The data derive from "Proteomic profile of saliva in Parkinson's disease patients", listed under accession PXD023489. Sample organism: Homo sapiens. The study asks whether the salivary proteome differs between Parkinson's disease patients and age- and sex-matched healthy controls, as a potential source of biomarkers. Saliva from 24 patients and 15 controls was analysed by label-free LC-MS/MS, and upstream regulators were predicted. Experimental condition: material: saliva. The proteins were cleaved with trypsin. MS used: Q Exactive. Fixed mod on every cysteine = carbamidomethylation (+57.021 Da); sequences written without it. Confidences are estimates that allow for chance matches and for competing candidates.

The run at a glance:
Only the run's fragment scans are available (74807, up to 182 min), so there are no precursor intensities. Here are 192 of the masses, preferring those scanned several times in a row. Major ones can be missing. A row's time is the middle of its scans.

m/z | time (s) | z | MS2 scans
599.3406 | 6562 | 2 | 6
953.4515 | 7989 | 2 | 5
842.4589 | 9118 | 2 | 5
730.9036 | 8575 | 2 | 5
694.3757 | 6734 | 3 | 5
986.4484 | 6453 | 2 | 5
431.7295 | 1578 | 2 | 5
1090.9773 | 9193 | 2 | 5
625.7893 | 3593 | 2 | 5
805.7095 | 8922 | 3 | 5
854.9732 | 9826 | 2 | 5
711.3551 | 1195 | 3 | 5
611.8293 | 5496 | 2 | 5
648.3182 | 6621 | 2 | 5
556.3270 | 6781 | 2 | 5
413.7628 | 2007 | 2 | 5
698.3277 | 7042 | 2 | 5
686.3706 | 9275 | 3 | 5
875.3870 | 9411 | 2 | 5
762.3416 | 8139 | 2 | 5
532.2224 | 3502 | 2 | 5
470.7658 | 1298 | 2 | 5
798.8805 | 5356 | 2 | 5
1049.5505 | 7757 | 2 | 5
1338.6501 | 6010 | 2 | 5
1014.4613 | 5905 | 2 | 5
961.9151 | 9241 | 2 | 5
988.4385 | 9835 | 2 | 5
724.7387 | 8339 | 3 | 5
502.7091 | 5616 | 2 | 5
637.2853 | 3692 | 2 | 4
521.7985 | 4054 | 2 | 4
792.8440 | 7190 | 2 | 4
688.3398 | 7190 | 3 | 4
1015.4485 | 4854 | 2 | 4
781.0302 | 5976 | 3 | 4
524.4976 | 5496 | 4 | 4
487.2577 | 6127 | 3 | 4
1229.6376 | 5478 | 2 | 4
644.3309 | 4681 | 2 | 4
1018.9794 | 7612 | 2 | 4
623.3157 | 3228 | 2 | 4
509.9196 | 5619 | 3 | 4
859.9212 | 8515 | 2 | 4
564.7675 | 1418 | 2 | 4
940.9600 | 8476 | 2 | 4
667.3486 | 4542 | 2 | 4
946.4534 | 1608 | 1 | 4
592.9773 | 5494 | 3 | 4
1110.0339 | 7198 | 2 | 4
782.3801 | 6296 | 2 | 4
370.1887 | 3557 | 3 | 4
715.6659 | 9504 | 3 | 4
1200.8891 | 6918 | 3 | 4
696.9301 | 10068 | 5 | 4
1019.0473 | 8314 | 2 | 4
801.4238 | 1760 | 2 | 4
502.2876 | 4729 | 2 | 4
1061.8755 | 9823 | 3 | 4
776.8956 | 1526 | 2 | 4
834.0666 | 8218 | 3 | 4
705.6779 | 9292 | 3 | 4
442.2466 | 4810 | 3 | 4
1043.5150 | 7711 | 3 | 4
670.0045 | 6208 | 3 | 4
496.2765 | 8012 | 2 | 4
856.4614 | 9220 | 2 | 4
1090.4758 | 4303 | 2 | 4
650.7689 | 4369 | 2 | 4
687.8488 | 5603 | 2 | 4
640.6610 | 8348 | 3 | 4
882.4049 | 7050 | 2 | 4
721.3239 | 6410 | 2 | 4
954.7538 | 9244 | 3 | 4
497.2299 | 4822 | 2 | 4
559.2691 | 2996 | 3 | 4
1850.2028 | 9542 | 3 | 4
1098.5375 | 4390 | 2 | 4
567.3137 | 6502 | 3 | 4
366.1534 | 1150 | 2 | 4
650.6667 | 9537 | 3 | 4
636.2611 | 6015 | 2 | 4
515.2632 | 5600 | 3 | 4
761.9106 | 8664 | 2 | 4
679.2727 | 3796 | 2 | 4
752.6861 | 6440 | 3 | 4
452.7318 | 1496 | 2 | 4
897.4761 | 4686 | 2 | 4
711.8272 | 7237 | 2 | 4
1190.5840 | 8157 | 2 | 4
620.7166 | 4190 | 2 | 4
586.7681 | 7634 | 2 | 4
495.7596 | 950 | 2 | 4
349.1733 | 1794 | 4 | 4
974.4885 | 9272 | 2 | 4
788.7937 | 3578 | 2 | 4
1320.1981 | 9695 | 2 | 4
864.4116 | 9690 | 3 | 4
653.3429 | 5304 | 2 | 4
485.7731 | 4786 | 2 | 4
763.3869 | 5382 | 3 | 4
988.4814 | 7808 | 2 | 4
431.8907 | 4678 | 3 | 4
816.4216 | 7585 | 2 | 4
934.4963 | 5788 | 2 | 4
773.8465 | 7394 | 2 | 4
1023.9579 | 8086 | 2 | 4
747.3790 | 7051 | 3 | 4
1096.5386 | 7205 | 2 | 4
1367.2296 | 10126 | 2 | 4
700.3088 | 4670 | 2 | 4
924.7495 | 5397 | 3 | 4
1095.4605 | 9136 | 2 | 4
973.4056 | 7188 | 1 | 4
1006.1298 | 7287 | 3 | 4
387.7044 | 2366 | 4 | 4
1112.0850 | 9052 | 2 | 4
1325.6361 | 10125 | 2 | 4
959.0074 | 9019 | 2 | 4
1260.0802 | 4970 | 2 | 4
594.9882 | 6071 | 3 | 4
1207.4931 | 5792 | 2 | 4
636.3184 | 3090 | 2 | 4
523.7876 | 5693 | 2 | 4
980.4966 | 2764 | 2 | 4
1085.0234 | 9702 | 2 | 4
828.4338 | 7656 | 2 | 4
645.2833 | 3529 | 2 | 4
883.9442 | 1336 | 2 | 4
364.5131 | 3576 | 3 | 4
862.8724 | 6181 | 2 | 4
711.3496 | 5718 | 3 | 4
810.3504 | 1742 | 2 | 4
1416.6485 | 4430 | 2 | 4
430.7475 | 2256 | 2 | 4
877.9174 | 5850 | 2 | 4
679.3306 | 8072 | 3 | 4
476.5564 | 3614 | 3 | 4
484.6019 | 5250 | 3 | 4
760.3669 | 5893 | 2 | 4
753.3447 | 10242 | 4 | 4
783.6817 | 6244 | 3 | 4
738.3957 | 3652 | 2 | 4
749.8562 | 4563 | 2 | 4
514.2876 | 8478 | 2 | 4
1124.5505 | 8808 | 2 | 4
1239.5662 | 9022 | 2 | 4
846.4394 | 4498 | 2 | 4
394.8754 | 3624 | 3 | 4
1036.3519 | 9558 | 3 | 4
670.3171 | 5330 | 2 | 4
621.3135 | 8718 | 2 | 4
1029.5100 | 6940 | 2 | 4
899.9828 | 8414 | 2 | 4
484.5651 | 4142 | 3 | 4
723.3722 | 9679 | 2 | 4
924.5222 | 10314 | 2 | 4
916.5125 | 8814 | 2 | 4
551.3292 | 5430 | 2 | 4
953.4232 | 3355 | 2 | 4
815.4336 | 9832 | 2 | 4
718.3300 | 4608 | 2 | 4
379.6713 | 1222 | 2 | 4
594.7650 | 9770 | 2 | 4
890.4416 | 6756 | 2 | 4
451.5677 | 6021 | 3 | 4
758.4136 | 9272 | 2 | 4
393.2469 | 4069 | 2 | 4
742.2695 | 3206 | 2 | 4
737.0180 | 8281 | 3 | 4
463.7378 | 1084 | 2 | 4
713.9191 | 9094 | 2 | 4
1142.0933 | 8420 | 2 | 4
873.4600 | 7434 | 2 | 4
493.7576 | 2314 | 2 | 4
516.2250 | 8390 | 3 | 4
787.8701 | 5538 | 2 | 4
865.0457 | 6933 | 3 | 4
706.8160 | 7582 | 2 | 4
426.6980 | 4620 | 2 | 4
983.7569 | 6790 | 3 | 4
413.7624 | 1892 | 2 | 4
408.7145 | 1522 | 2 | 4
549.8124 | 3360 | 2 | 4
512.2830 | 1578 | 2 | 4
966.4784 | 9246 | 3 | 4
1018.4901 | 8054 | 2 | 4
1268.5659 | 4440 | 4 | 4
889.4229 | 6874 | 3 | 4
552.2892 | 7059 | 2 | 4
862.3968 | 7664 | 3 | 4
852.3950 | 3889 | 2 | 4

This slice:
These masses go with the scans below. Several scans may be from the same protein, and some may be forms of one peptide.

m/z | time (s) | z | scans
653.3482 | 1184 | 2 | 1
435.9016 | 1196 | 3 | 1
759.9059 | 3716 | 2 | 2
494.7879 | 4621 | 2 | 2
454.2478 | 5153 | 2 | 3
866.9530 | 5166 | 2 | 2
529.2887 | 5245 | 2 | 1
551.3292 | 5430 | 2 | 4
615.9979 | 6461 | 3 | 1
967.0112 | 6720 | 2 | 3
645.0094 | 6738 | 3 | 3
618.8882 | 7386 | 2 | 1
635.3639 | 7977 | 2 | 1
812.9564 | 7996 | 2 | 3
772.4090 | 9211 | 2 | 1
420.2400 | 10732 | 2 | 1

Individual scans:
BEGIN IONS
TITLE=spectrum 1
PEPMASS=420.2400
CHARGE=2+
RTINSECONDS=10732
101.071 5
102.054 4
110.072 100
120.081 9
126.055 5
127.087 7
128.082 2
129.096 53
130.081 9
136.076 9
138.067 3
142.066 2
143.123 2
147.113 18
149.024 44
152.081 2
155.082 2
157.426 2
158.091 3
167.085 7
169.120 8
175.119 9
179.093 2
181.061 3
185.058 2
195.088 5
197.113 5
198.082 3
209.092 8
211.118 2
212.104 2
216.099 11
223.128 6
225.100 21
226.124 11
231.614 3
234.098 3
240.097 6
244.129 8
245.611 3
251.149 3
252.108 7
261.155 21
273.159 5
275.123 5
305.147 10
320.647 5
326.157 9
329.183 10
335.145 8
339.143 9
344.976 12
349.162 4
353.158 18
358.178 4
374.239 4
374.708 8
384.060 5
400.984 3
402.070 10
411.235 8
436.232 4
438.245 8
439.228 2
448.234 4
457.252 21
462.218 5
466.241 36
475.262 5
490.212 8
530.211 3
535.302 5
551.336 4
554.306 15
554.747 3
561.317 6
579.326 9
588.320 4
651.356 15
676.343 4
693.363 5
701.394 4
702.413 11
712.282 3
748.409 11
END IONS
Proposed peptide: HSQIINK, probability 0.99
From: BPI fold-containing family A member 2 (BPIFA2, Q96DR5)
Peak annotations: 101.071 [Q immonium]; 110.072 [H immonium]; 147.113 [y_1]; 225.100 [b_2]; 244.129 [y_2-NH3]; 261.155 [y_2]; 329.183 [internal SQI]; 335.145 [b_3-H2O]; 353.158 [b_3]; 374.239 [y_3]; 411.235 [p-H2O(2+)]; 438.245 [a_4]; 448.234 [b_4-H2O]; 466.241 [b_4]; 561.317 [b_5-H2O]; 579.326 [b_5]; 676.343 [b_6-NH3]; 693.363 [b_6]; 702.413 [y_6]

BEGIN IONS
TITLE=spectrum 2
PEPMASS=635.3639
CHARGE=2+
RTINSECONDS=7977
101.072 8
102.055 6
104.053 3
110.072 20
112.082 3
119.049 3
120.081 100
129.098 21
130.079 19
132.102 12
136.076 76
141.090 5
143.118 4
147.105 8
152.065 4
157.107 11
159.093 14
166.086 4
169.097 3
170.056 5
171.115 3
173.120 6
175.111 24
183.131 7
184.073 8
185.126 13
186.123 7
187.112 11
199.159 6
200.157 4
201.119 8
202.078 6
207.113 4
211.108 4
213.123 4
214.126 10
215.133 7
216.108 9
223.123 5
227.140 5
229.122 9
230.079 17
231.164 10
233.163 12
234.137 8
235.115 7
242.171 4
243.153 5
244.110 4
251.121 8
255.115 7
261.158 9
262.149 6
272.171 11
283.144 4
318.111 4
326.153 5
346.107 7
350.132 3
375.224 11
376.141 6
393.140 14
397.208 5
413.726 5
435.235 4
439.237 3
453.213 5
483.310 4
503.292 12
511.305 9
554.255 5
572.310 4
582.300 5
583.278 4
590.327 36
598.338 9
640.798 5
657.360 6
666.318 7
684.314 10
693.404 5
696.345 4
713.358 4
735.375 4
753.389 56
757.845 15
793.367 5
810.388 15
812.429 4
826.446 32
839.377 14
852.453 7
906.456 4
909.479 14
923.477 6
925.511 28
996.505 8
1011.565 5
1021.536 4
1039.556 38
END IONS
Proposed peptide: IFIHSLDVNVI, probability 0.99
From: BPI fold-containing family A member 2 (BPIFA2, Q96DR5)
Peak annotations: 110.072 [H immonium]; 120.081 [F immonium]; 132.102 [y_1]; 233.163 [a_2]; 243.153 [b_2-H2O]; 261.158 [b_2]; 413.726 [b_7(2+)]; 483.310 [a_4]; 511.305 [b_4]; 598.338 [b_5]; 693.404 [b_6-H2O]; 826.446 [b_7]; 925.511 [b_8]; 1011.565 [a_9]; 1021.536 [b_9-H2O]; 1039.556 [b_9]

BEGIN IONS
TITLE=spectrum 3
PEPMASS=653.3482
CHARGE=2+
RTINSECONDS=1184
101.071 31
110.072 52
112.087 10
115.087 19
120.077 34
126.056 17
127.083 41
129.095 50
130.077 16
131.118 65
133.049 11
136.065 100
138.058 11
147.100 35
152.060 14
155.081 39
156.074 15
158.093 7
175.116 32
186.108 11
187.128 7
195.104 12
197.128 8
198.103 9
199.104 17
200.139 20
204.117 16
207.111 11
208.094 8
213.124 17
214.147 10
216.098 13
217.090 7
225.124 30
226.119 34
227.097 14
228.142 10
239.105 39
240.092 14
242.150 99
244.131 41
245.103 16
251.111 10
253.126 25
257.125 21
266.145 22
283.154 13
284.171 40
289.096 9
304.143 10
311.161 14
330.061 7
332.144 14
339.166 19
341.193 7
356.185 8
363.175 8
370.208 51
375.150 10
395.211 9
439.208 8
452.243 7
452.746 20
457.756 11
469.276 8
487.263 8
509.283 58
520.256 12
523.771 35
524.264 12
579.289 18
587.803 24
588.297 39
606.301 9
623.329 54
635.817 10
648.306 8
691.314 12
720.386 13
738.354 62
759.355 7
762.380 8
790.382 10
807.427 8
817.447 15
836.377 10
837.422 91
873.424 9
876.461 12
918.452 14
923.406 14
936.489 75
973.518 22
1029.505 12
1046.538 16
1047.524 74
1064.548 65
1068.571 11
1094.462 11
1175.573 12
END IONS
Proposed peptide: IQQVVDNPQHK, probability 0.99
From: BPI fold-containing family A member 2 (BPIFA2, Q96DR5)
Peak annotations: 101.071 [Q immonium]; 110.072 [H immonium]; 225.124 [b_2-NH3]; 226.119 [internal PQ]; 242.150 [b_2]; 257.125 [internal QQ]; 284.171 [y_2]; 363.175 [internal PQH]; 370.208 [b_3]; 469.276 [b_4]; 509.283 [y_4]; 523.771 [y_9-H2O(2+)]; 524.264 [y_9-NH3(2+)]; 587.803 [y_10-H2O(2+)]; 588.297 [y_10-NH3(2+)]; 606.301 [y_5-NH3]; 623.329 [y_5]; 738.354 [y_6]; 837.422 [y_7]; 876.461 [b_8-H2O]; 936.489 [y_8]; 1046.538 [y_9-H2O]; 1047.524 [y_9-NH3]; 1064.548 [y_9]; 1175.573 [y_10-NH3]

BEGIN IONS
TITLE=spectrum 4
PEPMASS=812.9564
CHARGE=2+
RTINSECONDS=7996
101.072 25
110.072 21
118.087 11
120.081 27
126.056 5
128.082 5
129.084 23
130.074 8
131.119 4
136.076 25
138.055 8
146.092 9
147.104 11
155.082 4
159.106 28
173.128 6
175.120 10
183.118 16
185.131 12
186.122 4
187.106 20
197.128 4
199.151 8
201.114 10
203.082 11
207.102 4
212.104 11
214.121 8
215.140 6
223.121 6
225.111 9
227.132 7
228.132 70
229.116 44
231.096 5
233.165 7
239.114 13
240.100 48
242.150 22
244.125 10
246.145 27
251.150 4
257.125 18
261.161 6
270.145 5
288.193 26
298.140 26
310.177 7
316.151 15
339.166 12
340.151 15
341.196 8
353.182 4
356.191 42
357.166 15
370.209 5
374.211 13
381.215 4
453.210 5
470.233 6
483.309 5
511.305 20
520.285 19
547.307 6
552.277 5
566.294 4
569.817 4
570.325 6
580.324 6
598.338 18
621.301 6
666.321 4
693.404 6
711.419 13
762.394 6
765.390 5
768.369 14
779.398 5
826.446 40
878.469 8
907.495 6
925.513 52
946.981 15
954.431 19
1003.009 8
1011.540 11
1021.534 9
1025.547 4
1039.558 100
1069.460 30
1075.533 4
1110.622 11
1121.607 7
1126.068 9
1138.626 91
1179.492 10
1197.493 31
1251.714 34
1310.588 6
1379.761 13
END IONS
Compared with scan 2, this peptide measures about 355.19 Da heavier. Shared peaks include scan 2's b_2, b_4, b_5, b_7, b_8 and b_9.
Proposed peptide: IFIHSLDVNVIQQV, probability 0.99
From: BPI fold-containing family A member 2 (BPIFA2, Q96DR5)
Peak annotations: 101.072 [Q immonium]; 110.072 [H immonium]; 118.087 [y_1]; 120.081 [F immonium]; 229.116 [y_2-NH3]; 233.165 [a_2]; 246.145 [y_2]; 261.161 [b_2]; 298.140 [internal SLD-H2O]; 316.151 [internal SLD]; 356.191 [y_3-H2O]; 370.209 [internal IQQ]; 374.211 [y_3]; 453.210 [internal HSLD]; 483.309 [a_4]; 511.305 [b_4]; 520.285 [b_9(2+)]; 569.817 [b_10(2+)]; 580.324 [b_5-H2O]; 598.338 [b_5]; 693.404 [b_6-H2O]; 711.419 [b_6]; 826.446 [b_7]; 907.495 [b_8-H2O]; 925.513 [b_8]; 1021.534 [b_9-H2O]; 1039.558 [b_9]; 1121.607 [b_10-NH3]; 1138.626 [b_10]; 1251.714 [b_11]; 1379.761 [b_12]

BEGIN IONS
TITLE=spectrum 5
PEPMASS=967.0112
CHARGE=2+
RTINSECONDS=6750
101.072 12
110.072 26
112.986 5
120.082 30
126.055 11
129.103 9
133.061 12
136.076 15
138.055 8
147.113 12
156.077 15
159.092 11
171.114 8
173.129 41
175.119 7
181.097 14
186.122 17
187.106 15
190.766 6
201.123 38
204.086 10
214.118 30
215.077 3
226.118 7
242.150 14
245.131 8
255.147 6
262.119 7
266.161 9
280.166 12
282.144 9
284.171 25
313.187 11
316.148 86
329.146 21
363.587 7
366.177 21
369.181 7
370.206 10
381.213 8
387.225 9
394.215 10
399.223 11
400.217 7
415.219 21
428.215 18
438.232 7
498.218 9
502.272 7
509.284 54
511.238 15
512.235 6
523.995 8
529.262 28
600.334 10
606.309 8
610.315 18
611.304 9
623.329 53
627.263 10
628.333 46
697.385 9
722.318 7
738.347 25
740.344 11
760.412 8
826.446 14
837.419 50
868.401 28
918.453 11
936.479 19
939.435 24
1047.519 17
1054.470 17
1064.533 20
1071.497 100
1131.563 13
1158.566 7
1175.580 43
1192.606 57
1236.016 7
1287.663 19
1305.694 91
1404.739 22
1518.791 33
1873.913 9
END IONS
Compared with scan 3, the neutral mass is about 627.33 Da heavier. Recurring here: that scan's y_2, y_4, y_5, y_6, y_7, y_8 and y_9.
Proposed peptide: SLDVNVIQQVVDNPQHK, probability 0.99
From: BPI fold-containing family A member 2 (BPIFA2, Q96DR5)
Peak annotations: 101.072 [Q immonium]; 110.072 [H immonium]; 129.103 [y_1-H2O]; 147.113 [y_1]; 173.129 [a_2]; 186.122 [internal VN-CO]; 201.123 [b_2]; 214.118 [internal VN]; 226.118 [internal PQ]; 242.150 [internal IQ]; 266.161 [y_2-H2O]; 284.171 [y_2]; 313.187 [internal VNV]; 316.148 [b_3]; 329.146 [internal DVN]; 370.206 [internal IQQ]; 387.225 [a_4]; 415.219 [b_4]; 428.215 [internal DVNV]; 509.284 [y_4]; 512.235 [b_5-NH3]; 529.262 [b_5]; 600.334 [a_6]; 606.309 [y_5-NH3]; 610.315 [b_6-H2O]; 611.304 [b_6-NH3]; 623.329 [y_5]; 628.333 [b_6]; 738.347 [y_6]; 837.419 [y_7]; 936.479 [y_8]; 1047.519 [y_9-NH3]; 1064.533 [y_9]; 1175.580 [y_10-NH3]; 1192.606 [y_10]; 1287.663 [y_11-H2O]; 1305.694 [y_11]; 1404.739 [y_12]; 1518.791 [y_13]

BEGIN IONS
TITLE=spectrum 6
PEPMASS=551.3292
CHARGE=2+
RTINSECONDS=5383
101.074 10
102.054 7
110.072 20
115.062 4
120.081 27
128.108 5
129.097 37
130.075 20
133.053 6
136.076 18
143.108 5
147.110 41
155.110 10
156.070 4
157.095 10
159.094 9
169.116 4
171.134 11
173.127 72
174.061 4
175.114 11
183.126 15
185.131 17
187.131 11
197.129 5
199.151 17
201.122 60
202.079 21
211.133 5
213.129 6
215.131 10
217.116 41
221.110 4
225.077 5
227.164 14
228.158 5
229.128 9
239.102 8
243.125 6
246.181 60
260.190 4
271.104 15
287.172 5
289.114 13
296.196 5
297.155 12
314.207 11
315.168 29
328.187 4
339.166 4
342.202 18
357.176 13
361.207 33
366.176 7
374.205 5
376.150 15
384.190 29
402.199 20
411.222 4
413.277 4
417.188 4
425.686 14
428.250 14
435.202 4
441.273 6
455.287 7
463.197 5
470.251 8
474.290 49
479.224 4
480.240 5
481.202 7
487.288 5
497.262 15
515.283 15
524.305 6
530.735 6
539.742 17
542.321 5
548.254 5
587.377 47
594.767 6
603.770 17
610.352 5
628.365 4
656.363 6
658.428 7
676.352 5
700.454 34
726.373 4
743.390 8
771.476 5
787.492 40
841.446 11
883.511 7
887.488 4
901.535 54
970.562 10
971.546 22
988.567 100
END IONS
Proposed peptide: ISNSLILDVK, probability 0.99
From: BPI fold-containing family A member 2 (BPIFA2, Q96DR5)
Peak annotations: 147.110 [y_1]; 173.127 [a_2]; 201.122 [b_2]; 246.181 [y_2]; 271.104 [internal SNS-H2O]; 287.172 [a_3]; 289.114 [internal SNS]; 296.196 [internal SLI-H2O]; 297.155 [b_3-H2O]; 314.207 [internal SLI]; 315.168 [b_3]; 328.187 [internal LDV]; 342.202 [internal ILD]; 361.207 [y_3]; 374.205 [a_4]; 384.190 [b_4-H2O]; 402.199 [b_4]; 428.250 [internal NSLI]; 441.273 [internal ILDV]; 455.287 [internal LILD]; 474.290 [y_4]; 487.288 [a_5]; 515.283 [b_5]; 542.321 [p-H2O(2+)]; 587.377 [y_5]; 610.352 [b_6-H2O]; 628.365 [b_6]; 700.454 [y_6]; 787.492 [y_7]; 901.535 [y_8]; 970.562 [y_9-H2O]; 971.546 [y_9-NH3]; 988.567 [y_9]

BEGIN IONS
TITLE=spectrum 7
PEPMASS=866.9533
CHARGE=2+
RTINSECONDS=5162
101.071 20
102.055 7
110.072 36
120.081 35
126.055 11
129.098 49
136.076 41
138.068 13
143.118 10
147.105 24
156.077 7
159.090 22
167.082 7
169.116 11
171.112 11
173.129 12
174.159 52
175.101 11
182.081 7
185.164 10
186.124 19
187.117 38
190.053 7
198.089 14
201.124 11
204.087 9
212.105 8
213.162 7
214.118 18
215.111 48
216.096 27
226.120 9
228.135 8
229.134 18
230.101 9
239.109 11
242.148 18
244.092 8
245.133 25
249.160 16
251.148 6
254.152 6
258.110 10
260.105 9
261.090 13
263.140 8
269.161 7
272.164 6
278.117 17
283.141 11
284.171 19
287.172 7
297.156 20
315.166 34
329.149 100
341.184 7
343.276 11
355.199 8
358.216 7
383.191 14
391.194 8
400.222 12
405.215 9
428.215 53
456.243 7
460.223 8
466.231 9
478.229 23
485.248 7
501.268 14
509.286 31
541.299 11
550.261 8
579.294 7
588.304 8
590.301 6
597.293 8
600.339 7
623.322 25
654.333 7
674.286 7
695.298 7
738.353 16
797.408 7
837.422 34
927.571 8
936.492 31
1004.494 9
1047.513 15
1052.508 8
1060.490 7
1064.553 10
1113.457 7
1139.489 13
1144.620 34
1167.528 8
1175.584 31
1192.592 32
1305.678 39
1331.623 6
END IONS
Against scan 5, the neutral mass is about 200.12 Da lighter. The peaks in common include scan 5's y_4, y_5, y_6, y_7, y_8, y_9, y_10 and y_11. Shifted by that mass: scan 5's b_5 to 329.149 (b_3 here), b_6 to 428.215 (b_4 here).
Proposed peptide: DVNVIQQVVDNPQHK, probability 0.99
From: BPI fold-containing family A member 2 (BPIFA2, Q96DR5)
Peak annotations: 101.071 [Q immonium]; 110.072 [H immonium]; 284.171 [y_2]; 329.149 [b_3]; 400.222 [a_4]; 428.215 [b_4]; 509.286 [y_4]; 541.299 [b_5]; 588.304 [y_10-NH3(2+)]; 623.322 [y_5]; 738.353 [y_6]; 797.408 [b_7]; 837.422 [y_7]; 936.492 [y_8]; 1047.513 [y_9-NH3]; 1064.553 [y_9]; 1175.584 [y_10-NH3]; 1192.592 [y_10]; 1305.678 [y_11]

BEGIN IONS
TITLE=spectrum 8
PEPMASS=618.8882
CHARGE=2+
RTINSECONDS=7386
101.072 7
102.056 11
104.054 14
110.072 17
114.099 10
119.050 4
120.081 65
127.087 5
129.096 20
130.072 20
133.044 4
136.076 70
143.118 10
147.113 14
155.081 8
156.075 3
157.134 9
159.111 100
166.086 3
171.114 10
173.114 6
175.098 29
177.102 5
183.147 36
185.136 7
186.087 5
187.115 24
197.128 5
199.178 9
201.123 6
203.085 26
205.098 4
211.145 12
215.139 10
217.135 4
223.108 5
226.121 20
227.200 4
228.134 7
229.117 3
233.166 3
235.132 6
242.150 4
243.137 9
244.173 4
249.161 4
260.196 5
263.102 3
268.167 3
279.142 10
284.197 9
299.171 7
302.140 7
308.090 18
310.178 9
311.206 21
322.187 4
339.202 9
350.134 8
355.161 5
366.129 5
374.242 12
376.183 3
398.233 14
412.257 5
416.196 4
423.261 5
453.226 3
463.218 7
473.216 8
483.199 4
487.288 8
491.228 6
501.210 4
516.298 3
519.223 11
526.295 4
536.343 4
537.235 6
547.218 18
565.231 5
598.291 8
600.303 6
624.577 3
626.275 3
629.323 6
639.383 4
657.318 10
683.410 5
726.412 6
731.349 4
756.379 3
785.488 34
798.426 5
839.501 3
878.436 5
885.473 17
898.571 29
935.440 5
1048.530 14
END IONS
Proposed peptide: AGPIIGQIINLK, probability 0.65
From: BPI fold-containing family A member 2 (BPIFA2, Q96DR5), if the peptide is right
Peak annotations: 101.072 [a_2]; 147.113 [y_1]; 226.121 [b_3]; 260.196 [y_2]; 311.206 [a_4]; 339.202 [b_4]; 374.242 [y_3]; 785.488 [y_7]; 898.571 [y_8]

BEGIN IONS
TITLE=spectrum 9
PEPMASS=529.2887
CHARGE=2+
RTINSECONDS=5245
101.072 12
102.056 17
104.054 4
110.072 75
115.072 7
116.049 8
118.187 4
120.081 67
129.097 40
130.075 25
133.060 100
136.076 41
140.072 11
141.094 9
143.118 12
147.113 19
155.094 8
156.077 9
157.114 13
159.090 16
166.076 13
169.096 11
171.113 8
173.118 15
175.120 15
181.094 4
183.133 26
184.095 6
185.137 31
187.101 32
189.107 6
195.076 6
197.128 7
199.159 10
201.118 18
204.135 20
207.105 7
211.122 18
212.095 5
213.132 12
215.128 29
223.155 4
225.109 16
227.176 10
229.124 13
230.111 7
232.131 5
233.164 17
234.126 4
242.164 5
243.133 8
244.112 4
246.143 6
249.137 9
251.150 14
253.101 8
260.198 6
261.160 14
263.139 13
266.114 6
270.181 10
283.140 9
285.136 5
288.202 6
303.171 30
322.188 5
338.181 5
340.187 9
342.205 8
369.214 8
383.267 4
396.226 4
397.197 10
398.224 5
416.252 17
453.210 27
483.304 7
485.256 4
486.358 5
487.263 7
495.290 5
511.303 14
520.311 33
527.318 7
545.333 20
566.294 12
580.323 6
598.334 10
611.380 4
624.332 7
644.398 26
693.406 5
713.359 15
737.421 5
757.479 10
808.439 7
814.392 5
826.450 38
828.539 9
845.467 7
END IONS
Compared with scan 2, the neutral mass is about 212.15 Da lighter. Recurring here: scan 2's b_2, b_4, b_5 and b_7.
Proposed peptide: IFIHSLDVN, probability 0.98
From: BPI fold-containing family A member 2 (BPIFA2, Q96DR5)
Peak annotations: 110.072 [H immonium]; 120.081 [F immonium]; 133.060 [y_1]; 232.131 [y_2]; 233.164 [a_2]; 261.160 [b_2]; 338.181 [internal IHS]; 453.210 [internal HSLD]; 511.303 [b_4]; 580.323 [b_5-H2O]; 598.334 [b_5]; 693.406 [b_6-H2O]; 808.439 [b_7-H2O]; 826.450 [b_7]

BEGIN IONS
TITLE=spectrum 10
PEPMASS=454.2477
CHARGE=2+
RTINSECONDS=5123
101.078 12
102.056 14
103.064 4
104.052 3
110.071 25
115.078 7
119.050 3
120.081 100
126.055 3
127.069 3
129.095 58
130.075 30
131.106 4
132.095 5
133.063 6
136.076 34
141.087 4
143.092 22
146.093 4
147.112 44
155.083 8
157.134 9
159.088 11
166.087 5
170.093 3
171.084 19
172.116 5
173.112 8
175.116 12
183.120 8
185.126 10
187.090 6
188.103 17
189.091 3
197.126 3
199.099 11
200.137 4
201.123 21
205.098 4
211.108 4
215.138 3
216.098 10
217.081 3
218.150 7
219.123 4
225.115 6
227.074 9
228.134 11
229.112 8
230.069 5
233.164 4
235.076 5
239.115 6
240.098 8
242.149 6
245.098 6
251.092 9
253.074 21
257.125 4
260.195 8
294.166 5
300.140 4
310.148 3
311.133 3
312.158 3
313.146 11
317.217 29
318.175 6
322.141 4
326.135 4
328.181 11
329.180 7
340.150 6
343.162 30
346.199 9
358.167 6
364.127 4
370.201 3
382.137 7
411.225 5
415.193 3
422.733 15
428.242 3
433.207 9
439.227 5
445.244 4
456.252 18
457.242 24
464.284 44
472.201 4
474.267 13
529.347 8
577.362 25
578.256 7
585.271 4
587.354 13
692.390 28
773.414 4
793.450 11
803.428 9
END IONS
Proposed peptide: NTDIFGLK, probability 0.99
From: BPI fold-containing family A member 2 (BPIFA2, Q96DR5)
Peak annotations: 120.081 [F immonium]; 147.112 [y_1]; 188.103 [a_2]; 216.098 [b_2]; 260.195 [y_2]; 317.217 [y_3]; 433.207 [internal DIFG]; 445.244 [p-H2O(2+)]; 464.284 [y_4]; 577.362 [y_5]; 692.390 [y_6]; 793.450 [y_7]

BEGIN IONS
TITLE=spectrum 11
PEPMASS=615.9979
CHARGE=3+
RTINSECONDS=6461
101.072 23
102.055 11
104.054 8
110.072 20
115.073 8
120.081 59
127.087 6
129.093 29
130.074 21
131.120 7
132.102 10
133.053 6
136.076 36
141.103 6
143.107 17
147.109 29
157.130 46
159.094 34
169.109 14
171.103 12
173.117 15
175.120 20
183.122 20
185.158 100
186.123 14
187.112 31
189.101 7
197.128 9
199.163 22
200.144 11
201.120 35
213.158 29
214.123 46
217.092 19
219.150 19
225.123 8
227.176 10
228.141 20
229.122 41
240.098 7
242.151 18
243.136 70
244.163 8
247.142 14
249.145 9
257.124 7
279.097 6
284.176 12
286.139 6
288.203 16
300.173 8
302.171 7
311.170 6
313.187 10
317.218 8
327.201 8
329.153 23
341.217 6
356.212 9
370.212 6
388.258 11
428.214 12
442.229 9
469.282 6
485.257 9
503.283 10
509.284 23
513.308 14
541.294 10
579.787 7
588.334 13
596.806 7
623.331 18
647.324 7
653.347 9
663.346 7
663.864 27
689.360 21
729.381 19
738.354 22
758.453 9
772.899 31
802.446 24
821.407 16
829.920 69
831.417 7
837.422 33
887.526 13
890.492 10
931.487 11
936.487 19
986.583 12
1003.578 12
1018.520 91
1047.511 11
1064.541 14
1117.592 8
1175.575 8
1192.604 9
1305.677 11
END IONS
Compared with scan 5, this peptide measures about 87.04 Da lighter. Recurring here: scan 5's y_4, y_5, y_6, y_7, y_8, y_9, y_10 and y_11. Shifted by that mass: scan 5's b_5 to 442.229 (b_4 here), b_6 to 541.294 (b_5 here).
Proposed peptide: LDVNVIQQVVDNPQHK, probability 0.99
From: BPI fold-containing family A member 2 (BPIFA2, Q96DR5)
Peak annotations: 101.072 [Q immonium]; 110.072 [H immonium]; 201.120 [a_2]; 229.122 [b_2]; 284.176 [y_2]; 442.229 [b_4]; 509.284 [y_4]; 541.294 [b_5]; 596.806 [y_10(2+)]; 623.331 [y_5]; 653.347 [y_11(2+)]; 738.354 [y_6]; 837.422 [y_7]; 936.487 [y_8]; 1047.511 [y_9-NH3]; 1064.541 [y_9]; 1175.575 [y_10-NH3]; 1192.604 [y_10]; 1305.677 [y_11]

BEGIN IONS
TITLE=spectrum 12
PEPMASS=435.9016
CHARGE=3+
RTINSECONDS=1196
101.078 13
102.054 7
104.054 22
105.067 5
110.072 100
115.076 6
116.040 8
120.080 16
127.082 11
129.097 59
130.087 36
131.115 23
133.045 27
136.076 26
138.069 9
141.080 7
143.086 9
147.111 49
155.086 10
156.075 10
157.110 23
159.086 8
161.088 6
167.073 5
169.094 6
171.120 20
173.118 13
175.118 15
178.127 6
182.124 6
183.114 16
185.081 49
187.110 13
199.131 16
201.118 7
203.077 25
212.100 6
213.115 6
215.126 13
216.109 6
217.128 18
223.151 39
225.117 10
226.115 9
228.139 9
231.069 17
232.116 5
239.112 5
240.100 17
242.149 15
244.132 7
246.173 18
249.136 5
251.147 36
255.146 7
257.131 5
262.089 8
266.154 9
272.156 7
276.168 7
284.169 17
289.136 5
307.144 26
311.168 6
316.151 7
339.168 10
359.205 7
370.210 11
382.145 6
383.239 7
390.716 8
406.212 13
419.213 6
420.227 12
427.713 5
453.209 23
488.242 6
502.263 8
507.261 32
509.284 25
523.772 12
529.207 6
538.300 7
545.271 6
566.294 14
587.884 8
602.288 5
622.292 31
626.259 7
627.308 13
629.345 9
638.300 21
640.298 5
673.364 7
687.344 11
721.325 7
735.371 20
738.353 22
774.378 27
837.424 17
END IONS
Same neutral mass as scan 3, at another charge and at about the same time. Shared peaks include that scan's b_2, b_3, y_2, y_4, y_6 and y_7.
Proposed peptide: IQQVVDNPQHK, probability 0.99
From: BPI fold-containing family A member 2 (BPIFA2, Q96DR5)
Peak annotations: 110.072 [H immonium]; 130.087 [y_1-NH3]; 147.111 [y_1]; 242.149 [b_2]; 255.146 [y_4(2+)]; 284.169 [y_2]; 370.210 [b_3]; 419.213 [y_7(2+)]; 509.284 [y_4]; 523.772 [y_9-H2O(2+)]; 721.325 [y_6-NH3]; 738.353 [y_6]; 837.424 [y_7]

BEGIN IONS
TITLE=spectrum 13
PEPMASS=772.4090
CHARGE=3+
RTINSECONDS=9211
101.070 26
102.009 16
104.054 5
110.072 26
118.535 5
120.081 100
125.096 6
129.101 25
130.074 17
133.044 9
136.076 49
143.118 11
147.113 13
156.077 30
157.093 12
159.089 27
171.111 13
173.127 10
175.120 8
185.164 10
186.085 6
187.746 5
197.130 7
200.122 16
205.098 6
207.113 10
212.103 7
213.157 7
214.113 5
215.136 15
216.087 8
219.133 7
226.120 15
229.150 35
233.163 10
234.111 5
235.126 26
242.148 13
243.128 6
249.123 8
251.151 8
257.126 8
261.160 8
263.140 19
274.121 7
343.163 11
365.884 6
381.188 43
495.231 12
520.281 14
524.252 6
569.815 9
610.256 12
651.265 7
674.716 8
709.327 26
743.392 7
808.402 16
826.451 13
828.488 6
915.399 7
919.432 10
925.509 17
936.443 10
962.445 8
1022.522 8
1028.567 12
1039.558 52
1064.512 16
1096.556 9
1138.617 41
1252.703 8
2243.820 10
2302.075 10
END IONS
Compared with scan 4, the neutral mass is about 690.31 Da heavier. Recurring here: that scan's b_2, b_7, b_8, b_9, b_9(2+), b_10 and b_10(2+). Shifted by that mass: that scan's y_1 to 808.402 (y_7 here), y_2 to 936.443 (y_8 here), y_3 to 1064.512 (y_9 here).
Proposed peptide: IFIHSLDVNVIQQVVDNPQH, probability 0.99
From: BPI fold-containing family A member 2 (BPIFA2, Q96DR5)
Peak annotations: 101.070 [Q immonium]; 110.072 [H immonium]; 120.081 [F immonium]; 156.077 [y_1]; 212.103 [internal NP]; 226.120 [internal PQ]; 233.163 [a_2]; 242.148 [internal IQ]; 251.151 [internal IH]; 257.126 [internal QQ]; 261.160 [b_2]; 381.188 [y_3]; 495.231 [y_4]; 520.281 [b_9(2+)]; 524.252 [y_9-NH3(2+)]; 569.815 [b_10(2+)]; 610.256 [y_5]; 709.327 [y_6]; 808.402 [y_7]; 826.451 [b_7]; 919.432 [y_8-NH3]; 925.509 [b_8]; 936.443 [y_8]; 1022.522 [b_9-NH3]; 1039.558 [b_9]; 1064.512 [y_9]; 1138.617 [b_10]

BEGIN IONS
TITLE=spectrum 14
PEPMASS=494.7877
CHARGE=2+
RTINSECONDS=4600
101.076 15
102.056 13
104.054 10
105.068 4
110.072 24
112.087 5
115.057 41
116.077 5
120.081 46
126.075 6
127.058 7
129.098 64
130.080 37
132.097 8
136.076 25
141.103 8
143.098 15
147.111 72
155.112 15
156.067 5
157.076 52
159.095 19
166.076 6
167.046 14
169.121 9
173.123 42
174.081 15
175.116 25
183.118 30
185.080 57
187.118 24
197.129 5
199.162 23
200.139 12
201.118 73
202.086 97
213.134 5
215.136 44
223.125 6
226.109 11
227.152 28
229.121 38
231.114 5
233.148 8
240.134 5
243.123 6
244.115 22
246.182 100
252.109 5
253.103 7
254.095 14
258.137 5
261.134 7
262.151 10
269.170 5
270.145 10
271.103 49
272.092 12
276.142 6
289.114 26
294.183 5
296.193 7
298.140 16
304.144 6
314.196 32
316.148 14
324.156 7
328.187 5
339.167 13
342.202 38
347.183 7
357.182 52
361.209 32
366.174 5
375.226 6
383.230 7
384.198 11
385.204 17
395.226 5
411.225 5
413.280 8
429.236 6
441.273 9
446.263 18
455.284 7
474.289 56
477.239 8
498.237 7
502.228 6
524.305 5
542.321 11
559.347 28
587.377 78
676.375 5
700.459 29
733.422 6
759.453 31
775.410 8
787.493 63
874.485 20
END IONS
Relative to scan 6, the neutral mass is about 113.08 Da lighter. The peaks in common include that scan's y_1, y_2, y_3, y_4, y_5, y_6 and y_7. Shifted by that mass: scan 6's b_4 to 289.114 (b_3 here).
Proposed peptide: SNSLILDVK, probability 0.99
From: BPI fold-containing family A member 2 (BPIFA2, Q96DR5)
Peak annotations: 147.111 [y_1]; 246.182 [y_2]; 271.103 [b_3-H2O]; 289.114 [b_3]; 328.187 [internal LDV]; 342.202 [internal ILD]; 361.209 [y_3]; 441.273 [internal ILDV]; 455.284 [internal LILD]; 474.289 [y_4]; 587.377 [y_5]; 700.459 [y_6]; 787.493 [y_7]

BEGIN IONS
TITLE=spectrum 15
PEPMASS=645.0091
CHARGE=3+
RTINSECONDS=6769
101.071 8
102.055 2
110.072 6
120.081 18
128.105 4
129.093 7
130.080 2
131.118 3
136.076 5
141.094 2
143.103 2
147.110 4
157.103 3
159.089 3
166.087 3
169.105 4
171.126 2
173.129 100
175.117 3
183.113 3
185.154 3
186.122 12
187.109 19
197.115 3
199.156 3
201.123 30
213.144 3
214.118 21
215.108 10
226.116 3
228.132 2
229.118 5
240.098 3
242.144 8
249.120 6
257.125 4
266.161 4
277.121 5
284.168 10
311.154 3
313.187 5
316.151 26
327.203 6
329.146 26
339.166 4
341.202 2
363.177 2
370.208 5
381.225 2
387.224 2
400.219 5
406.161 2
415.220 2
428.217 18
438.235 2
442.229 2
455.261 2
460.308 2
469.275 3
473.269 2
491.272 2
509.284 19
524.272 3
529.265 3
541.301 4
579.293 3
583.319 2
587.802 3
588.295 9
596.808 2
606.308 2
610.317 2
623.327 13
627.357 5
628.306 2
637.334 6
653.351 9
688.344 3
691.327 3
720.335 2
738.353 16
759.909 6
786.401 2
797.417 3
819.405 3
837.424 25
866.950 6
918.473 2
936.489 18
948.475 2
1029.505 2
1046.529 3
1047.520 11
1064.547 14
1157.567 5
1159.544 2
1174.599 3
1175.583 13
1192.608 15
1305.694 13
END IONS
Same neutral mass as scan 5, at another charge and at about the same time. The peaks in common include scan 5's y_4, y_5, y_6, y_7, y_8, y_9, y_10 and y_11.
Proposed peptide: SLDVNVIQQVVDNPQHK, probability 0.99
From: BPI fold-containing family A member 2 (BPIFA2, Q96DR5)
Peak annotations: 101.071 [Q immonium]; 110.072 [H immonium]; 173.129 [a_2]; 183.113 [b_2-H2O]; 186.122 [internal VN-CO]; 201.123 [b_2]; 214.118 [internal VN]; 229.118 [internal LD]; 257.125 [internal QQ]; 266.161 [y_2-H2O]; 284.168 [y_2]; 313.187 [internal VNV]; 316.151 [b_3]; 327.203 [internal NVI]; 329.146 [internal DVN]; 363.177 [internal PQH]; 370.208 [internal IQQ]; 387.224 [a_4]; 415.220 [b_4]; 428.217 [internal DVNV]; 442.229 [internal LDVN]; 455.261 [internal NVIQ]; 469.275 [internal VIQQ]; 491.272 [y_4-H2O]; 509.284 [y_4]; 524.272 [y_9-NH3(2+)]; 529.265 [b_5]; 587.802 [y_10-H2O(2+)]; 588.295 [y_10-NH3(2+)]; 596.808 [y_10(2+)]; 606.308 [y_5-NH3]; 610.317 [b_6-H2O]; 623.327 [y_5]; 653.351 [y_11(2+)]; 720.335 [y_6-H2O]; 738.353 [y_6]; 759.909 [y_13(2+)]; 819.405 [y_7-H2O]; 837.424 [y_7]; 866.950 [y_15(2+)]; 918.473 [y_8-H2O]; 936.489 [y_8]; 1046.529 [y_9-H2O]; 1047.520 [y_9-NH3]; 1064.547 [y_9]; 1174.599 [y_10-H2O]; 1175.583 [y_10-NH3]; 1192.608 [y_10]; 1305.694 [y_11]

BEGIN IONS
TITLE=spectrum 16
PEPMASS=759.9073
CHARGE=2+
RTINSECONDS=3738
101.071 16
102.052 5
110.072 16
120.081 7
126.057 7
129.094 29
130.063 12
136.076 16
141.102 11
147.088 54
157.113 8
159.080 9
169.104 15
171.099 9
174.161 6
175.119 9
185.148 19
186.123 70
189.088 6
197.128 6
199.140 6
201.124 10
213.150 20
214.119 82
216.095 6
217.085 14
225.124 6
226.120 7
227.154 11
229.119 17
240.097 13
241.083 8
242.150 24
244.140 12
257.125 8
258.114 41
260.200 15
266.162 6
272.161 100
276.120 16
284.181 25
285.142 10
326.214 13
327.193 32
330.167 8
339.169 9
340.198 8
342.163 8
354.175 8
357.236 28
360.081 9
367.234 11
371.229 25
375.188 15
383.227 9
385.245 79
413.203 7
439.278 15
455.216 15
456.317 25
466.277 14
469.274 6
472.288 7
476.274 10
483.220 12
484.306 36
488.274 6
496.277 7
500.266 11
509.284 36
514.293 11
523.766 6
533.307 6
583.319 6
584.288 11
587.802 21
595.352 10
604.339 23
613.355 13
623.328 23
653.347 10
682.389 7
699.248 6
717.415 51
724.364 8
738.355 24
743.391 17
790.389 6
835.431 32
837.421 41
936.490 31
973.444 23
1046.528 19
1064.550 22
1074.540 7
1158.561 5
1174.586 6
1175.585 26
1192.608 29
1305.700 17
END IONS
Against scan 12, this peptide measures about 213.12 Da heavier. Recurring here: that scan's y_4, y_6 and y_7. Shifted by that mass: scan 12's b_3 to 583.319 (b_5 here).
Proposed peptide: NVIQQVVDNPQHK, probability 0.99
From: BPI fold-containing family A member 2 (BPIFA2, Q96DR5)
Peak annotations: 101.071 [Q immonium]; 110.072 [H immonium]; 186.123 [a_2]; 214.119 [b_2]; 266.162 [y_2-H2O]; 469.274 [internal VIQQ]; 509.284 [y_4]; 583.319 [b_5]; 587.802 [y_10-H2O(2+)]; 623.328 [y_5]; 653.347 [y_11(2+)]; 682.389 [b_6]; 738.355 [y_6]; 837.421 [y_7]; 936.490 [y_8]; 1064.550 [y_9]; 1175.585 [y_10-NH3]; 1192.608 [y_10]; 1305.700 [y_11]

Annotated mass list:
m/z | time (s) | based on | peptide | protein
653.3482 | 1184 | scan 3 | IQQVVDNPQHK | BPIFA2
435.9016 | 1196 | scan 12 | IQQVVDNPQHK | BPIFA2
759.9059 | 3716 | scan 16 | NVIQQVVDNPQHK | BPIFA2
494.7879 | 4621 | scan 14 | SNSLILDVK | BPIFA2
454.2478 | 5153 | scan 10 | NTDIFGLK | BPIFA2
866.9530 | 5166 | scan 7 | DVNVIQQVVDNPQHK | BPIFA2
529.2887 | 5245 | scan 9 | IFIHSLDVN | BPIFA2
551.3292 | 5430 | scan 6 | ISNSLILDVK | BPIFA2
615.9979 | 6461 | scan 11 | LDVNVIQQVVDNPQHK | BPIFA2
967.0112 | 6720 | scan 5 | SLDVNVIQQVVDNPQHK | BPIFA2
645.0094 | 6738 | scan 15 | SLDVNVIQQVVDNPQHK | BPIFA2
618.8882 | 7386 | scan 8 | AGPIIGQIINLK (uncertain) | BPIFA2, if the peptide is right
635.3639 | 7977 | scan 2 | IFIHSLDVNVI | BPIFA2
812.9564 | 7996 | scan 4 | IFIHSLDVNVIQQV | BPIFA2
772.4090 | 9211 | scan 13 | IFIHSLDVNVIQQVVDNPQH | BPIFA2
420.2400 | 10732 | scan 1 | HSQIINK | BPIFA2

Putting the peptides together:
- Scans 1, 2, 3, 4, 5, 6, 7, 9, 10, 11, 12, 13, 14, 15 and 16: 13 peptides of BPI fold-containing family A member 2 (BPIFA2, Q96DR5). These scans cover residues 96-113, 189-195 and 222-242 of its 249 residues. Scan 8 may belong here too.